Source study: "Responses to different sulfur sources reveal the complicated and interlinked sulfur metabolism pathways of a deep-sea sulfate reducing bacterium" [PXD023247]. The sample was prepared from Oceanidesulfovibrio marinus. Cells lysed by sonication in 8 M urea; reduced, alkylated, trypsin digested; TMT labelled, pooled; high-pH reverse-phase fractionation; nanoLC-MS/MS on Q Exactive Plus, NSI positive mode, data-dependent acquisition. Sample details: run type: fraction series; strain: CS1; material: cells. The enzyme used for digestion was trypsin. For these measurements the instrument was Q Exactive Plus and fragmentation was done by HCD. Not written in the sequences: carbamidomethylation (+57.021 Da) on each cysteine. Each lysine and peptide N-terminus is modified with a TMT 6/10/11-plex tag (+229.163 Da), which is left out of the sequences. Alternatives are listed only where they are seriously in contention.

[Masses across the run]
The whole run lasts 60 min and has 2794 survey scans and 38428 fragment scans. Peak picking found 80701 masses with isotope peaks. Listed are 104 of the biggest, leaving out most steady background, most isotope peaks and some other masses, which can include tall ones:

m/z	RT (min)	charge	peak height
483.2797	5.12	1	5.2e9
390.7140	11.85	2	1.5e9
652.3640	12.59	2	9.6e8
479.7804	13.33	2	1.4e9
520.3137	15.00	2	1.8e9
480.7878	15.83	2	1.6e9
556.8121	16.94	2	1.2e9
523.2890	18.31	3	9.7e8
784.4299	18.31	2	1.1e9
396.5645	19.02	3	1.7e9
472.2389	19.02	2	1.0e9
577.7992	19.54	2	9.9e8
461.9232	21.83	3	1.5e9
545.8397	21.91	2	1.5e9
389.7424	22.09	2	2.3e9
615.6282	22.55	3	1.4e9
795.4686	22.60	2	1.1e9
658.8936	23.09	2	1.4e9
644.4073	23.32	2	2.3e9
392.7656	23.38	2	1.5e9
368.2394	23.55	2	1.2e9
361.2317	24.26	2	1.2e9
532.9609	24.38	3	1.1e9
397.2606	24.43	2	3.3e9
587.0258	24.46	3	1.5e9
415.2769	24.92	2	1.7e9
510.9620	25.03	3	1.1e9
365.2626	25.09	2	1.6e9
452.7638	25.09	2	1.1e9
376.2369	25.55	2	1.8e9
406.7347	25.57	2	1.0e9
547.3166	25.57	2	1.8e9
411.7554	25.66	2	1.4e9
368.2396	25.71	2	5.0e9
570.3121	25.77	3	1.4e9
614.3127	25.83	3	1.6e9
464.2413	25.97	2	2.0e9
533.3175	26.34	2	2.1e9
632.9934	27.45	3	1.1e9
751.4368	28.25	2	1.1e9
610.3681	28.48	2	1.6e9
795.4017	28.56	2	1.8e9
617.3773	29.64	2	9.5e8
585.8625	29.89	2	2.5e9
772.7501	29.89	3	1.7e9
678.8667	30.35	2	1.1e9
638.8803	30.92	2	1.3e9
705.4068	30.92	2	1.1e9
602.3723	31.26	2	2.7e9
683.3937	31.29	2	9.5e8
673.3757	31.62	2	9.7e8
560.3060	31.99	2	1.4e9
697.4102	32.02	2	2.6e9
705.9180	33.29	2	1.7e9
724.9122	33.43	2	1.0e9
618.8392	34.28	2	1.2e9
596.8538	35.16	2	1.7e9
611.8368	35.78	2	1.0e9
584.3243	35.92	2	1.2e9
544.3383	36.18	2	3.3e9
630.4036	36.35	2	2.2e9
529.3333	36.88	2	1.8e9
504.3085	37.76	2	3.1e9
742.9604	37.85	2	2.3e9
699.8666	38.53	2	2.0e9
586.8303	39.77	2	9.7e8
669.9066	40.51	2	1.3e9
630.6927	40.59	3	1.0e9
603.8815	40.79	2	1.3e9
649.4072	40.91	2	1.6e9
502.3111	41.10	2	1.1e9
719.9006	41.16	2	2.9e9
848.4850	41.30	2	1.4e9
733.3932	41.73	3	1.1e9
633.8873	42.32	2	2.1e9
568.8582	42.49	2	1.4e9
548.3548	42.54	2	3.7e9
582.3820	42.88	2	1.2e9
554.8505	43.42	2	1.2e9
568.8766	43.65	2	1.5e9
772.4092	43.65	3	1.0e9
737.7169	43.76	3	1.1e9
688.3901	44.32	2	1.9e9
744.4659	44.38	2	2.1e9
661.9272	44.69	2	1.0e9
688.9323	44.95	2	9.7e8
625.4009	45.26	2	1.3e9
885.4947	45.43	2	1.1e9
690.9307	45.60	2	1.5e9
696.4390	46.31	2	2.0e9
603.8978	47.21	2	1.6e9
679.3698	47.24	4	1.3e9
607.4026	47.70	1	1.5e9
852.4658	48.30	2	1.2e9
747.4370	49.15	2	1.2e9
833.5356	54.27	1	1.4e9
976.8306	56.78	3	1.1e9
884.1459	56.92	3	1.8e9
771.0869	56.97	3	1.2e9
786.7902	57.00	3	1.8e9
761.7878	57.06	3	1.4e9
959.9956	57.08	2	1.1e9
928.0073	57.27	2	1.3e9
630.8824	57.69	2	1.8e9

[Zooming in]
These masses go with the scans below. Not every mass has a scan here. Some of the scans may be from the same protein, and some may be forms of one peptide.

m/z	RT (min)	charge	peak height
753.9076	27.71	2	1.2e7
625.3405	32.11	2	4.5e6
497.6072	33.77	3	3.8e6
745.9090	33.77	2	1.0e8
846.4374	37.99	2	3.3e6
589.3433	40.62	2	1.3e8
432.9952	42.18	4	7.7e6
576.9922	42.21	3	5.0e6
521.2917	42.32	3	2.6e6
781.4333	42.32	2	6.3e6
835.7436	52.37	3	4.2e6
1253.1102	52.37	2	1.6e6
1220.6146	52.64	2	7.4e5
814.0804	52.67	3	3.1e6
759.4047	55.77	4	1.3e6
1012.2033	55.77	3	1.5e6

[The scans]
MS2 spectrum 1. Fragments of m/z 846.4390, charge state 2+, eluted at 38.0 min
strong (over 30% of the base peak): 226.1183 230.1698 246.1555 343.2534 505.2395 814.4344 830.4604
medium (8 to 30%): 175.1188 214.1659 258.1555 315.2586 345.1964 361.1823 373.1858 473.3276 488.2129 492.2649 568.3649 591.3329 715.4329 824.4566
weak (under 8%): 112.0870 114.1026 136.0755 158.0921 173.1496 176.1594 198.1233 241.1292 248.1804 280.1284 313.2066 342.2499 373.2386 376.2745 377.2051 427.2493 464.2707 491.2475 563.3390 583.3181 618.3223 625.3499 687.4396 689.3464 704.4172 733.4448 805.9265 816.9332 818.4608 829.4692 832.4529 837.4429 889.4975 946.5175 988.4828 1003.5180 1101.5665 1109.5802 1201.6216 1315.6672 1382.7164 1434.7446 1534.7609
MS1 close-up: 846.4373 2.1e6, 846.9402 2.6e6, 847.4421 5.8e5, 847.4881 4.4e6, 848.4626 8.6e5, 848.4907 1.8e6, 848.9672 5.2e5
Top candidate: M[Oxidation]NPTPLVAFDDAR, 0.90
Assignments:
imm(R-17)	112.0870
y1-17	158.0921
y1	175.1188
cleaved tag	230.1698
y2	246.1555
y3	361.1823
b1	377.2051
b2-64	427.2493
b2	491.2475
b4-64	625.3499
b4	689.3464
p-64^2	814.4344
y9	1003.5180
y11	1201.6216
y12	1315.6672
b11-64	1382.7164

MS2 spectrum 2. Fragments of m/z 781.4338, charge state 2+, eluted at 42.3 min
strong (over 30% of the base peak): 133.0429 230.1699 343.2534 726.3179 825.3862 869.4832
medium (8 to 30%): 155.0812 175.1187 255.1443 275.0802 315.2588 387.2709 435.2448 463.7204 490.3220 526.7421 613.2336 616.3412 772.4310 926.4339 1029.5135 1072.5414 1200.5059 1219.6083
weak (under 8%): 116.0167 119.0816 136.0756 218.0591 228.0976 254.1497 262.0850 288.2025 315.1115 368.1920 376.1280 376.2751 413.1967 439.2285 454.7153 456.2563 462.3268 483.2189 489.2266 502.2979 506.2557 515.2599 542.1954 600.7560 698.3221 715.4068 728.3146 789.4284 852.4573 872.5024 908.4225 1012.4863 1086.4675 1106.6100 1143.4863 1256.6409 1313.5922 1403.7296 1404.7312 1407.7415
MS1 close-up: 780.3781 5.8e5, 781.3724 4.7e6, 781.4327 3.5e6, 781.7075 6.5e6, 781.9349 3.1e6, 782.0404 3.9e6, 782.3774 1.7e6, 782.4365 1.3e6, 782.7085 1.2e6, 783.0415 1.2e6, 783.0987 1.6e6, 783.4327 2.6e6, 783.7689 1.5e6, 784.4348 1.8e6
Top candidate: LFPGEVYAPSPR, 0.99
Assignments:
imm(Y)	136.0756
y1	175.1187
cleaved tag	230.1699
y2-17	255.1443
a1	315.2588
b1	343.2534
y4-17	439.2285
y4	456.2563
a2	462.3268
b2	490.3220
p-18^2	772.4310
y7	789.4284
b6	872.5024
y10	1072.5414
b8	1106.6100
y11	1219.6083

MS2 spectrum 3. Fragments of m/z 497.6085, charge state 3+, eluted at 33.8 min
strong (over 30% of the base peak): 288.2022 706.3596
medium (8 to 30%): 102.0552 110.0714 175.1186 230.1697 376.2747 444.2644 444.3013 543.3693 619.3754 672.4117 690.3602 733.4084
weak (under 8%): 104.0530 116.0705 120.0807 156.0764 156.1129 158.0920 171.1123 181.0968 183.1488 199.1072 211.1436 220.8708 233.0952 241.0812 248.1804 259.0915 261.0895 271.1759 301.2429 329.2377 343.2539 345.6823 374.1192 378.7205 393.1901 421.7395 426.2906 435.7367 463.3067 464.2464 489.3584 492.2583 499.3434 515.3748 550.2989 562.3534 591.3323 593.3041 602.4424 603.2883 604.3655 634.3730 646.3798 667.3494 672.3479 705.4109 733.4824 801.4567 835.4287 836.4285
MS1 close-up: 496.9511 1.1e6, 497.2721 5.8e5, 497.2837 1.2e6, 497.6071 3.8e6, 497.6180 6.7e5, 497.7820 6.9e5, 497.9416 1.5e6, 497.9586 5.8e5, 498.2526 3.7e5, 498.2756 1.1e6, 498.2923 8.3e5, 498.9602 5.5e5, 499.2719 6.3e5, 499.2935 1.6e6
Top candidate: ITVEEPTVSMR, 0.99
Assignments:
imm(E)	102.0552
imm(M)	104.0530
y1-17	158.0920
y1	175.1186
cleaved tag	230.1697
b1	343.2539
y6^2	345.6823
y3	393.1901
b2-18	426.2906
b2	444.3013
y4	492.2583
a3	515.3748
b3	543.3693
y5	593.3041
y6-18	672.3479
b4	672.4117
y6	690.3602
b5	801.4567

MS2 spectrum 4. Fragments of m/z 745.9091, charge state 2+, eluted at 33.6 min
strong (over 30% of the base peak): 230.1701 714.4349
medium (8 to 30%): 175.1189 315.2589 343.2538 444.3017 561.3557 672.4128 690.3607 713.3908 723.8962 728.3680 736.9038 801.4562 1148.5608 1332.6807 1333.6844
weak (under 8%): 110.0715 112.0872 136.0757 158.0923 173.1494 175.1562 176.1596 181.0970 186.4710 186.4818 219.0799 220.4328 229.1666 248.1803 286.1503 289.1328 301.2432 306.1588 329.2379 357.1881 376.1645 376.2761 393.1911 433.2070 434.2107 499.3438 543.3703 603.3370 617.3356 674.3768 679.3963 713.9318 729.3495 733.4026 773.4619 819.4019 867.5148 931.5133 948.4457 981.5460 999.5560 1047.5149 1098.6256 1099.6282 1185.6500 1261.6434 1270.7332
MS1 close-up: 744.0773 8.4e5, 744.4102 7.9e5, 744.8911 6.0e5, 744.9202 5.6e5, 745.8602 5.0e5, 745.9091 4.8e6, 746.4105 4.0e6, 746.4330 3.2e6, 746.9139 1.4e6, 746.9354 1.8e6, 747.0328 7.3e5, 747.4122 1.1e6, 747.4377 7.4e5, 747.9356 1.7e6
Same neutral mass as scan 3, at another charge and at about the same time. The peaks in common include scan 3's b1, b2, b3, b4, b5, y1, y3 and y6.
Top candidate: ITVEEPTVSMR, 0.99
Assignments:
imm(R-17)	112.0872
y1-17	158.0923
y1	175.1189
SM internal	219.0799
cleaved tag	230.1701
y2-17	289.1328
y2	306.1588
a1	315.2589
b1	343.2538
y3-17	376.1645
y3	393.1911
b2	444.3017
b3	543.3703
b4	672.4128
y6	690.3607
p-18^2	736.9038
a5	773.4619
b5	801.4562
y7	819.4019
y8	948.4457
b7-18	981.5460
b7	999.5560
y9	1047.5149
b8	1098.6256
b8 13C	1099.6282
y10	1148.5608
b9	1185.6500

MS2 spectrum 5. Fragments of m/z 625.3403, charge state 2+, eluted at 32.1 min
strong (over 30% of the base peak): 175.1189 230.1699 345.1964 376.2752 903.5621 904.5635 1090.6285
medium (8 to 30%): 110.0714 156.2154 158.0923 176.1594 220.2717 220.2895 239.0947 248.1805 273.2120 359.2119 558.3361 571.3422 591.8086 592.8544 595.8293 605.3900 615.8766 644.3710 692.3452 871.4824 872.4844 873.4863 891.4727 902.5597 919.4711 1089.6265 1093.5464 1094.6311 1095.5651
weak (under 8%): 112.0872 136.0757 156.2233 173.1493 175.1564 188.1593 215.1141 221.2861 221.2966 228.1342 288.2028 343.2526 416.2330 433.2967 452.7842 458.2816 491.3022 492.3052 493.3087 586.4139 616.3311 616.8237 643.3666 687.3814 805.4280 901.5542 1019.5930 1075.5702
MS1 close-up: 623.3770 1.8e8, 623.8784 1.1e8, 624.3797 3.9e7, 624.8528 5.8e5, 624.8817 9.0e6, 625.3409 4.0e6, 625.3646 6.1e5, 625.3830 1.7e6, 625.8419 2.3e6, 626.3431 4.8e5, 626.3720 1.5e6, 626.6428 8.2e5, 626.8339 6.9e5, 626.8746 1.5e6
Top candidate: EGFELNVGR, 0.99
Assignments:
imm(R-17)	112.0872
y1-17	158.0923
y1	175.1189
y2-17	215.1141
cleaved tag	230.1699
b1	359.2119
b2	416.2330
y5	558.3361
p-18^2	616.3311
p-17^2	616.8237
y6	687.3814
b4	692.3452
b5	805.4280
y8	891.4727
b6	919.4711
b8	1075.5702

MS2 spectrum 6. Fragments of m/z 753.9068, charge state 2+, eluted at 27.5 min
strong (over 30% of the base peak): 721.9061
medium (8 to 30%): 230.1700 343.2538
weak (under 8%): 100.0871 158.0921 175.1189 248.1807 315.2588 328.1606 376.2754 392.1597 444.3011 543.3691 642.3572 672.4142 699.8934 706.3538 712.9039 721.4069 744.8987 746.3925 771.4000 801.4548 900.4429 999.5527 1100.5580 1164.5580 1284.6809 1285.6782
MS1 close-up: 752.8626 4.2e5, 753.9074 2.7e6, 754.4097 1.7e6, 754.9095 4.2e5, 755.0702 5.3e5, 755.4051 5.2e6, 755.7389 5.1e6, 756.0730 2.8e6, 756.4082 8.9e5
Compared with scan 3, this peptide measures about 16.00 Da heavier. The peaks in common include scan 3's b1, b2, b3, b4, b5 and y1. Moved by the same mass: scan 3's y6 to 706.3538.
Top candidate: ITVEEPTVSM[Oxidation]R, 0.99
Assignments:
y1-17	158.0921
y1	175.1189
cleaved tag	230.1700
a1	315.2588
b1	343.2538
y3-17	392.1597
b2	444.3011
b3	543.3691
y6-64	642.3572
b4	672.4142
y6	706.3538
p-64^2	721.9061
p-18^2	744.8987
y7-64	771.4000
b5	801.4548
y8-64	900.4429
b7	999.5527
y10-64	1100.5580
y10	1164.5580

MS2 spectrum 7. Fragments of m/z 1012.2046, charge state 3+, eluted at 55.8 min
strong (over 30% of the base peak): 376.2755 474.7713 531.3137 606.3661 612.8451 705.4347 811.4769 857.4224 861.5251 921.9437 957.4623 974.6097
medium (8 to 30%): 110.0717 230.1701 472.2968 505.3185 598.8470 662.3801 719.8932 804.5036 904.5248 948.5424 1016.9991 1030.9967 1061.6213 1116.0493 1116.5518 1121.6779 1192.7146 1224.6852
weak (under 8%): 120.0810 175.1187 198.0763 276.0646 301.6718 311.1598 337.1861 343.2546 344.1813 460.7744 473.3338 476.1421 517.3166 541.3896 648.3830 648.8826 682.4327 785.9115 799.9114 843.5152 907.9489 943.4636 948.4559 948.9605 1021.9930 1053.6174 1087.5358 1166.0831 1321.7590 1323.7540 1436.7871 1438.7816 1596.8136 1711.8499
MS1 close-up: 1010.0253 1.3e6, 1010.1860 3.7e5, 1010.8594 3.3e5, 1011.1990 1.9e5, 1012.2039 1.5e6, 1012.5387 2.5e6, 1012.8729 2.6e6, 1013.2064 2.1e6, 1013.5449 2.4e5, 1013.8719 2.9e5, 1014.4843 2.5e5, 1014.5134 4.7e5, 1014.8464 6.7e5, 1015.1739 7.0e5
Top candidate: LEPIEHLYVDCDEAFLGVVTEK, 0.99
Assignments:
imm(H)	110.0717
imm(F)	120.0810
cleaved tag	230.1701
DC internal	276.0646
b1	343.2546
y1	376.2755
b2	472.2968
b6^2	474.7713
CDEA internal	476.1421
y2	505.3185
b7^2	531.3137
y3	606.3661
b8^2	612.8451
b9^2	662.3801
b4	682.4327
y4	705.4347
b10^2	719.8932
b11^2	799.9114
y5	804.5036
b5	811.4769
y6-18	843.5152
b12^2	857.4224
y6	861.5251
b13^2	921.9437
b14-18^2	948.4559
b6	948.5424
b14-18^2 13C	948.9605
b14^2	957.4623
y7	974.6097
b15-18^2	1021.9930
b15^2	1030.9967
b7	1061.6213
b16^2	1087.5358
b17^2	1116.0493
b17^2 13C	1116.5518
y8	1121.6779
y9	1192.7146
b8	1224.6852
y10	1321.7590
b9	1323.7540
y11	1436.7871
b10	1438.7816
y12	1596.8136
y13	1711.8499

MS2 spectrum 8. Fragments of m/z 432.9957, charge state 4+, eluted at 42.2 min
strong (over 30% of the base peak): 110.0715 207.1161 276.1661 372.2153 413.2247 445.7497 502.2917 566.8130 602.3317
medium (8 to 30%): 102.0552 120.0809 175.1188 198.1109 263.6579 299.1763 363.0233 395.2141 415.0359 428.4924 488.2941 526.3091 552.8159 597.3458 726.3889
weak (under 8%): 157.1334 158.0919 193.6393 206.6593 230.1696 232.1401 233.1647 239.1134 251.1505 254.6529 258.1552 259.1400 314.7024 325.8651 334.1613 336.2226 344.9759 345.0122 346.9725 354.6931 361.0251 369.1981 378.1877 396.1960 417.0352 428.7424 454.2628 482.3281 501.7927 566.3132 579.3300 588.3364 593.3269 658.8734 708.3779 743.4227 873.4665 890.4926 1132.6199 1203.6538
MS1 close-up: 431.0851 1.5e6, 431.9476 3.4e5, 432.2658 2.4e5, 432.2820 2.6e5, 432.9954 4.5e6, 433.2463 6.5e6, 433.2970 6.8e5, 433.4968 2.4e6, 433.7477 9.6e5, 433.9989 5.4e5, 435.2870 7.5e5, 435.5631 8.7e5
Top candidate: RIEDFIEALHTR, 0.99
Assignments:
imm(E)	102.0552
imm(H)	110.0715
imm(F)	120.0809
y1-17	158.0919
y1	175.1188
b1^2	193.6393
y3-18^2	198.1109
y3^2	207.1161
cleaved tag	230.1696
HT internal	239.1134
LH internal	251.1505
y4-18^2	254.6529
y2-18	258.1552
y2-17	259.1400
y4^2	263.6579
y2	276.1661
y5^2	299.1763
b3^2	314.7024
y6-18^2	354.6931
b4^2	372.2153
y3-18	395.2141
y3-17	396.1960
y3	413.2247
p-18^4	428.4924
p-17^4	428.7424
b5^2	445.7497
b2-17	482.3281
b6^2	502.2917
y4	526.3091
b7^2	566.8130
y5-18	579.3300
b8-18^2	593.3269
y5	597.3458
b8^2	602.3317
b9^2	658.8734
y6-18	708.3779
y6	726.3889
b4	743.4227
b5-17	873.4665
b5	890.4926
b7	1132.6199
b8	1203.6538

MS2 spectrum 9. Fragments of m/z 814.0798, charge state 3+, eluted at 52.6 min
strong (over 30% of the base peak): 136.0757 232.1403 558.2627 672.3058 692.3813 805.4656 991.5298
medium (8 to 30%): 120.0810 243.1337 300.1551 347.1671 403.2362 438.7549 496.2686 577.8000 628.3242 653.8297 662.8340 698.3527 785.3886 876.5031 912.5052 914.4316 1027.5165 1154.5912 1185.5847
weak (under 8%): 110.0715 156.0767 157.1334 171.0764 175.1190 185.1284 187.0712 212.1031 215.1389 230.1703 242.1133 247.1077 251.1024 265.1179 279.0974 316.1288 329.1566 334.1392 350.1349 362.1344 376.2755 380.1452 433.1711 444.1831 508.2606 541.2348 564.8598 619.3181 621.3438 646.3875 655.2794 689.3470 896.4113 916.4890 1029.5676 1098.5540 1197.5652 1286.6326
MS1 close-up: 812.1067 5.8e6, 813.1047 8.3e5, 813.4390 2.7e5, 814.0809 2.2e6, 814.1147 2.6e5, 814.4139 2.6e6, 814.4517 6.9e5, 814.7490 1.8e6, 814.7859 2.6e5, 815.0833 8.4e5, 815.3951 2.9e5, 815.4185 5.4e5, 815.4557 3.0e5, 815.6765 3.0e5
Top candidate: YDLAIADYTSALELNPNN[Deamidated]GR, 0.99
Assignments:
imm(Y)	136.0757
LA-28 internal	157.1334
y1	175.1190
LA internal	185.1284
AD internal	187.0712
NP internal	212.1031
LE-28 internal	215.1389
cleaved tag	230.1703
y2	232.1403
LE internal	243.1337
YT-18 internal	247.1077
DY-28 internal	251.1024
YT internal	265.1179
DY internal	279.0974
DLA internal	300.1551
y3-18	329.1566
y3	347.1671
ADY internal	350.1349
DYT-18 internal	362.1344
DYT internal	380.1452
y4-17	444.1831
b2	508.2606
y5-17	541.2348
y5	558.2627
b3	621.3438
y6-17	655.2794
y6	672.3058
b4	692.3813
y7	785.3886
b5	805.4656
b6	876.5031
y8	914.4316
b7	991.5298
y9	1027.5165
y10	1098.5540
b8	1154.5912
y11	1185.5847
y12	1286.6326

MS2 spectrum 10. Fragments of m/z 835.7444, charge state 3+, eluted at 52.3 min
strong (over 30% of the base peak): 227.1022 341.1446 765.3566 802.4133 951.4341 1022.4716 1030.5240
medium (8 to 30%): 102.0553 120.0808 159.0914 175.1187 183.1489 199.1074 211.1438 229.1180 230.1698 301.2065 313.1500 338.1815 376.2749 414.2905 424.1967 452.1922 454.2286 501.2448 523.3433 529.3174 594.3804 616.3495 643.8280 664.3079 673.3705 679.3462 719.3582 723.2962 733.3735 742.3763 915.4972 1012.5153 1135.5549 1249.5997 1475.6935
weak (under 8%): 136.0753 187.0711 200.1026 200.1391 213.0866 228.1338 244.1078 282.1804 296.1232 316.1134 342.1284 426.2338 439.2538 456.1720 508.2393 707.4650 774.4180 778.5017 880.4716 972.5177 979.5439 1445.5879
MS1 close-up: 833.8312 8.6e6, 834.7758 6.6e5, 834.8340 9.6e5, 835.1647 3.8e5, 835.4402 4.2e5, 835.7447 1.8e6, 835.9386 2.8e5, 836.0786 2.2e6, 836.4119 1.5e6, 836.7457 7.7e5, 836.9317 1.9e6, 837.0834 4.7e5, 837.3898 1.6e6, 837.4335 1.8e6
Top candidate: AIDSGELDPENLAWTYYYR, 0.99
Assignments:
imm(E)	102.0553
imm(Y)	136.0753
imm(W)	159.0914
y1	175.1187
GE internal	187.0711
PE-28 internal	199.1074
NL-28 internal	200.1391
DP internal	213.0866
PE internal	227.1022
NL internal	228.1338
ID internal	229.1180
cleaved tag	230.1698
b1	301.2065
y2	338.1815
PEN internal	341.1446
DPE internal	342.1284
b2	414.2905
PENL internal	454.2286
DPEN internal	456.1720
y3	501.2448
b3	529.3174
b4	616.3495
y4	664.3079
b5	673.3705
y5	765.3566
a6	774.4180
b6	802.4133
b7	915.4972
y6	951.4341
b8-18	1012.5153
y7	1022.4716
b8	1030.5240
y8	1135.5549
y9	1249.5997
y11	1475.6935

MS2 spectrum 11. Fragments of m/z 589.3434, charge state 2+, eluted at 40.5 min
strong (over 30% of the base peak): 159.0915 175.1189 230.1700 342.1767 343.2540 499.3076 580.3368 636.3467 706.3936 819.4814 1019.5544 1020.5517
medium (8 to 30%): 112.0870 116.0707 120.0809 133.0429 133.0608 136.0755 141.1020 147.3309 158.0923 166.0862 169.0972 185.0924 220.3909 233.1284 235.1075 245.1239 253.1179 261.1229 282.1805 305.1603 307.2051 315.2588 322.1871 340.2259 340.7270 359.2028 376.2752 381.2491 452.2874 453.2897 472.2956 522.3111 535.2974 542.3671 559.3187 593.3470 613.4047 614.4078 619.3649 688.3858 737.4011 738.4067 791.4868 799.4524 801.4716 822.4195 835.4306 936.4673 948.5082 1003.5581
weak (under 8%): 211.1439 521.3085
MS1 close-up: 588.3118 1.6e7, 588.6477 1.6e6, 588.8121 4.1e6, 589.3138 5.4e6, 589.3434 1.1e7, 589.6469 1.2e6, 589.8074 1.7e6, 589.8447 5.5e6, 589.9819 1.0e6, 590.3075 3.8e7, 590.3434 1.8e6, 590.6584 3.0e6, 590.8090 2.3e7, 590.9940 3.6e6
Top candidate: LEFSIPSR, 0.99
Assignments:
imm(R-17)	112.0870
imm(F)	120.0809
y1-17	158.0923
y1	175.1189
cleaved tag	230.1700
y2-17	245.1239
a1	315.2588
y3-17	342.1767
b1	343.2540
y3	359.2028
b2	472.2956
y5	559.3187
p-18^2	580.3368
b3	619.3649
b4-18	688.3858
b4	706.3936
a5	791.4868
b5-18	801.4716
b5	819.4814
y7	835.4306
b7	1003.5581

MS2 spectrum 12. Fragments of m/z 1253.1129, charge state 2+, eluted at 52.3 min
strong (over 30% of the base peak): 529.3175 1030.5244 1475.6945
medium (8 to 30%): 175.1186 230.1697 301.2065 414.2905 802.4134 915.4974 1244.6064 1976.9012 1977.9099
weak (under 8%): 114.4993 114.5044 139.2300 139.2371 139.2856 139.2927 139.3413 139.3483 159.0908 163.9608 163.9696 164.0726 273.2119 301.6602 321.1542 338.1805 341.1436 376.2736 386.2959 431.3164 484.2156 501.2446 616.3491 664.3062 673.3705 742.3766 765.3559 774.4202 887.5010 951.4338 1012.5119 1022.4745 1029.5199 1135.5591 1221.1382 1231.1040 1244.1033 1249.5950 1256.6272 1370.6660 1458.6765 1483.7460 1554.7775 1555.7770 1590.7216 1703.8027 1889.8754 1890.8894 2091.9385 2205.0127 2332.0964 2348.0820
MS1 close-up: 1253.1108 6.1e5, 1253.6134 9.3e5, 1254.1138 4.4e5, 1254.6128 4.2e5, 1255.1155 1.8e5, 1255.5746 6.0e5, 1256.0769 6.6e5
Same neutral mass as scan 10, at another charge and at about the same time. The peaks in common include that scan's y3, y4, y5, y6, y7, y8, y9 and y11.
Top candidate: AIDSGELDPENLAWTYYYR, 0.99
Assignments:
imm(W)	159.0908
y1	175.1186
cleaved tag	230.1697
a1	273.2119
b1	301.2065
y2-17	321.1542
y2	338.1805
PEN internal	341.1436
a2	386.2959
b2	414.2905
y3-17	484.2156
y3	501.2446
b3	529.3175
b4	616.3491
y4	664.3062
b5	673.3705
y5	765.3559
a6	774.4202
b6	802.4134
a7	887.5010
b7	915.4974
y6	951.4338
b8-18	1012.5119
y7	1022.4745
b8	1030.5244
y8	1135.5591
p-18^2	1244.1033
p-17^2	1244.6064
y9	1249.5950
b10	1256.6272
b11	1370.6660
y11-17	1458.6765
y11	1475.6945
b12	1483.7460
b13	1554.7775
b13 13C	1555.7770
y12	1590.7216
y13	1703.8027
y15	1889.8754
y15 13C	1890.8894
y16	1976.9012
y16 13C	1977.9099
y17	2091.9385
y18	2205.0127

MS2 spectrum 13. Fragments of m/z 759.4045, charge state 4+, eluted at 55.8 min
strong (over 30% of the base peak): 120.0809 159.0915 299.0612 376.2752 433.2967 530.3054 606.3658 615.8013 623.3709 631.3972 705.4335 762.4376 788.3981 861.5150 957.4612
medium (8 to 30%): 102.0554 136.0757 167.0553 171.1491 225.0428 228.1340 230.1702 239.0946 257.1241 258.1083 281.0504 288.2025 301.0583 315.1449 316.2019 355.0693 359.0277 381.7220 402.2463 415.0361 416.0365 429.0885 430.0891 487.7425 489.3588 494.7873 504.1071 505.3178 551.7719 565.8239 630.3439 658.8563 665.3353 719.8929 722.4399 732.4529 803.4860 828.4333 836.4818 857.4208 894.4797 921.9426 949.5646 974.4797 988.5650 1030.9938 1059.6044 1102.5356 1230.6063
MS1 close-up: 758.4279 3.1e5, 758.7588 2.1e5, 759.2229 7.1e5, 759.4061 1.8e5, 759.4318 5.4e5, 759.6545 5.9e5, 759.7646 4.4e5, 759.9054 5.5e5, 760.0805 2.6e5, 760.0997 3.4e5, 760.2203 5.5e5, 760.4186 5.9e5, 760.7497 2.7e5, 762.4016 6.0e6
The same neutral mass as scan 7, in a different charge state and at about the same time. Shared peaks include that scan's b12^2, b13^2, b14^2, b15^2, y1, y2, y3 and y4.
Top candidate: LEPIEHLYVDCDEAFLGVVTEK, 0.90
Assignments:
imm(E)	102.0554
imm(F)	120.0809
imm(Y)	136.0757
cleaved tag	230.1702
y1	376.2752
y2	505.3178
y3	606.3658
y4	705.4335
b10^2	719.8929
b12^2	857.4208
b13^2	921.9426
b14^2	957.4612
b15^2	1030.9938

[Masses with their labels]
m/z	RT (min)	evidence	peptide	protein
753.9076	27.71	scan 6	ITVEEPTVSM[Oxidation]R	typA
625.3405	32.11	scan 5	EGFELNVGR	typA
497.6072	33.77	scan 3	ITVEEPTVSMR	typA
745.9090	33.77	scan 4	ITVEEPTVSMR	typA
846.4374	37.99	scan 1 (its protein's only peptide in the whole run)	M[Oxidation]NPTPLVAFDDAR	ATP-binding cassette domain-containing protein (A0ABX6NEN2) (rests on one peptide)
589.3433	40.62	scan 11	LEFSIPSR	typA
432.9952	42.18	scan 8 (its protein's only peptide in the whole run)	RIEDFIEALHTR	Uncharacterized protein (A0ABX6NFI0) (rests on one peptide)
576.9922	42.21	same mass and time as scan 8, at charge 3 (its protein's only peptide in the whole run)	RIEDFIEALHTR	Uncharacterized protein (A0ABX6NFI0) (rests on one peptide)
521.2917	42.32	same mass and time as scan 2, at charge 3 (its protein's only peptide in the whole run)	LFPGEVYAPSPR	Uncharacterized protein (A0A6P1ZL78) (rests on one peptide)
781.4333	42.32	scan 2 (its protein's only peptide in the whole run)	LFPGEVYAPSPR	Uncharacterized protein (A0A6P1ZL78) (rests on one peptide)
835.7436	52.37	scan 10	AIDSGELDPENLAWTYYYR	Tetratricopeptide repeat protein (A0ABX6NJ96)
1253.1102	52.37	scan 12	AIDSGELDPENLAWTYYYR	Tetratricopeptide repeat protein (A0ABX6NJ96)
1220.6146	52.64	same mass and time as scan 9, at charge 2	YDLAIADYTSALELNPNN[Deamidated]GR	Tetratricopeptide repeat protein (A0ABX6NJ96)
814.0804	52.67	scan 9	YDLAIADYTSALELNPNN[Deamidated]GR	Tetratricopeptide repeat protein (A0ABX6NJ96)
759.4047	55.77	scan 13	LEPIEHLYVDCDEAFLGVVTEK	typA
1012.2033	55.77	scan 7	LEPIEHLYVDCDEAFLGVVTEK	typA

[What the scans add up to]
- Scans 3, 4, 5, 6, 7, 11 and 13: 4 peptides of Large ribosomal subunit assembly factor BipA (typA, A0A6P1ZH34). These scans cover residues 300-310, 376-384, 397-418 and 439-446 of its 609 residues.
- Scans 9, 10 and 12: 2 peptides of Tetratricopeptide repeat protein (E8L03_18175, A0ABX6NJ96). These scans cover residues 140-159 and 215-233 of its 378 residues.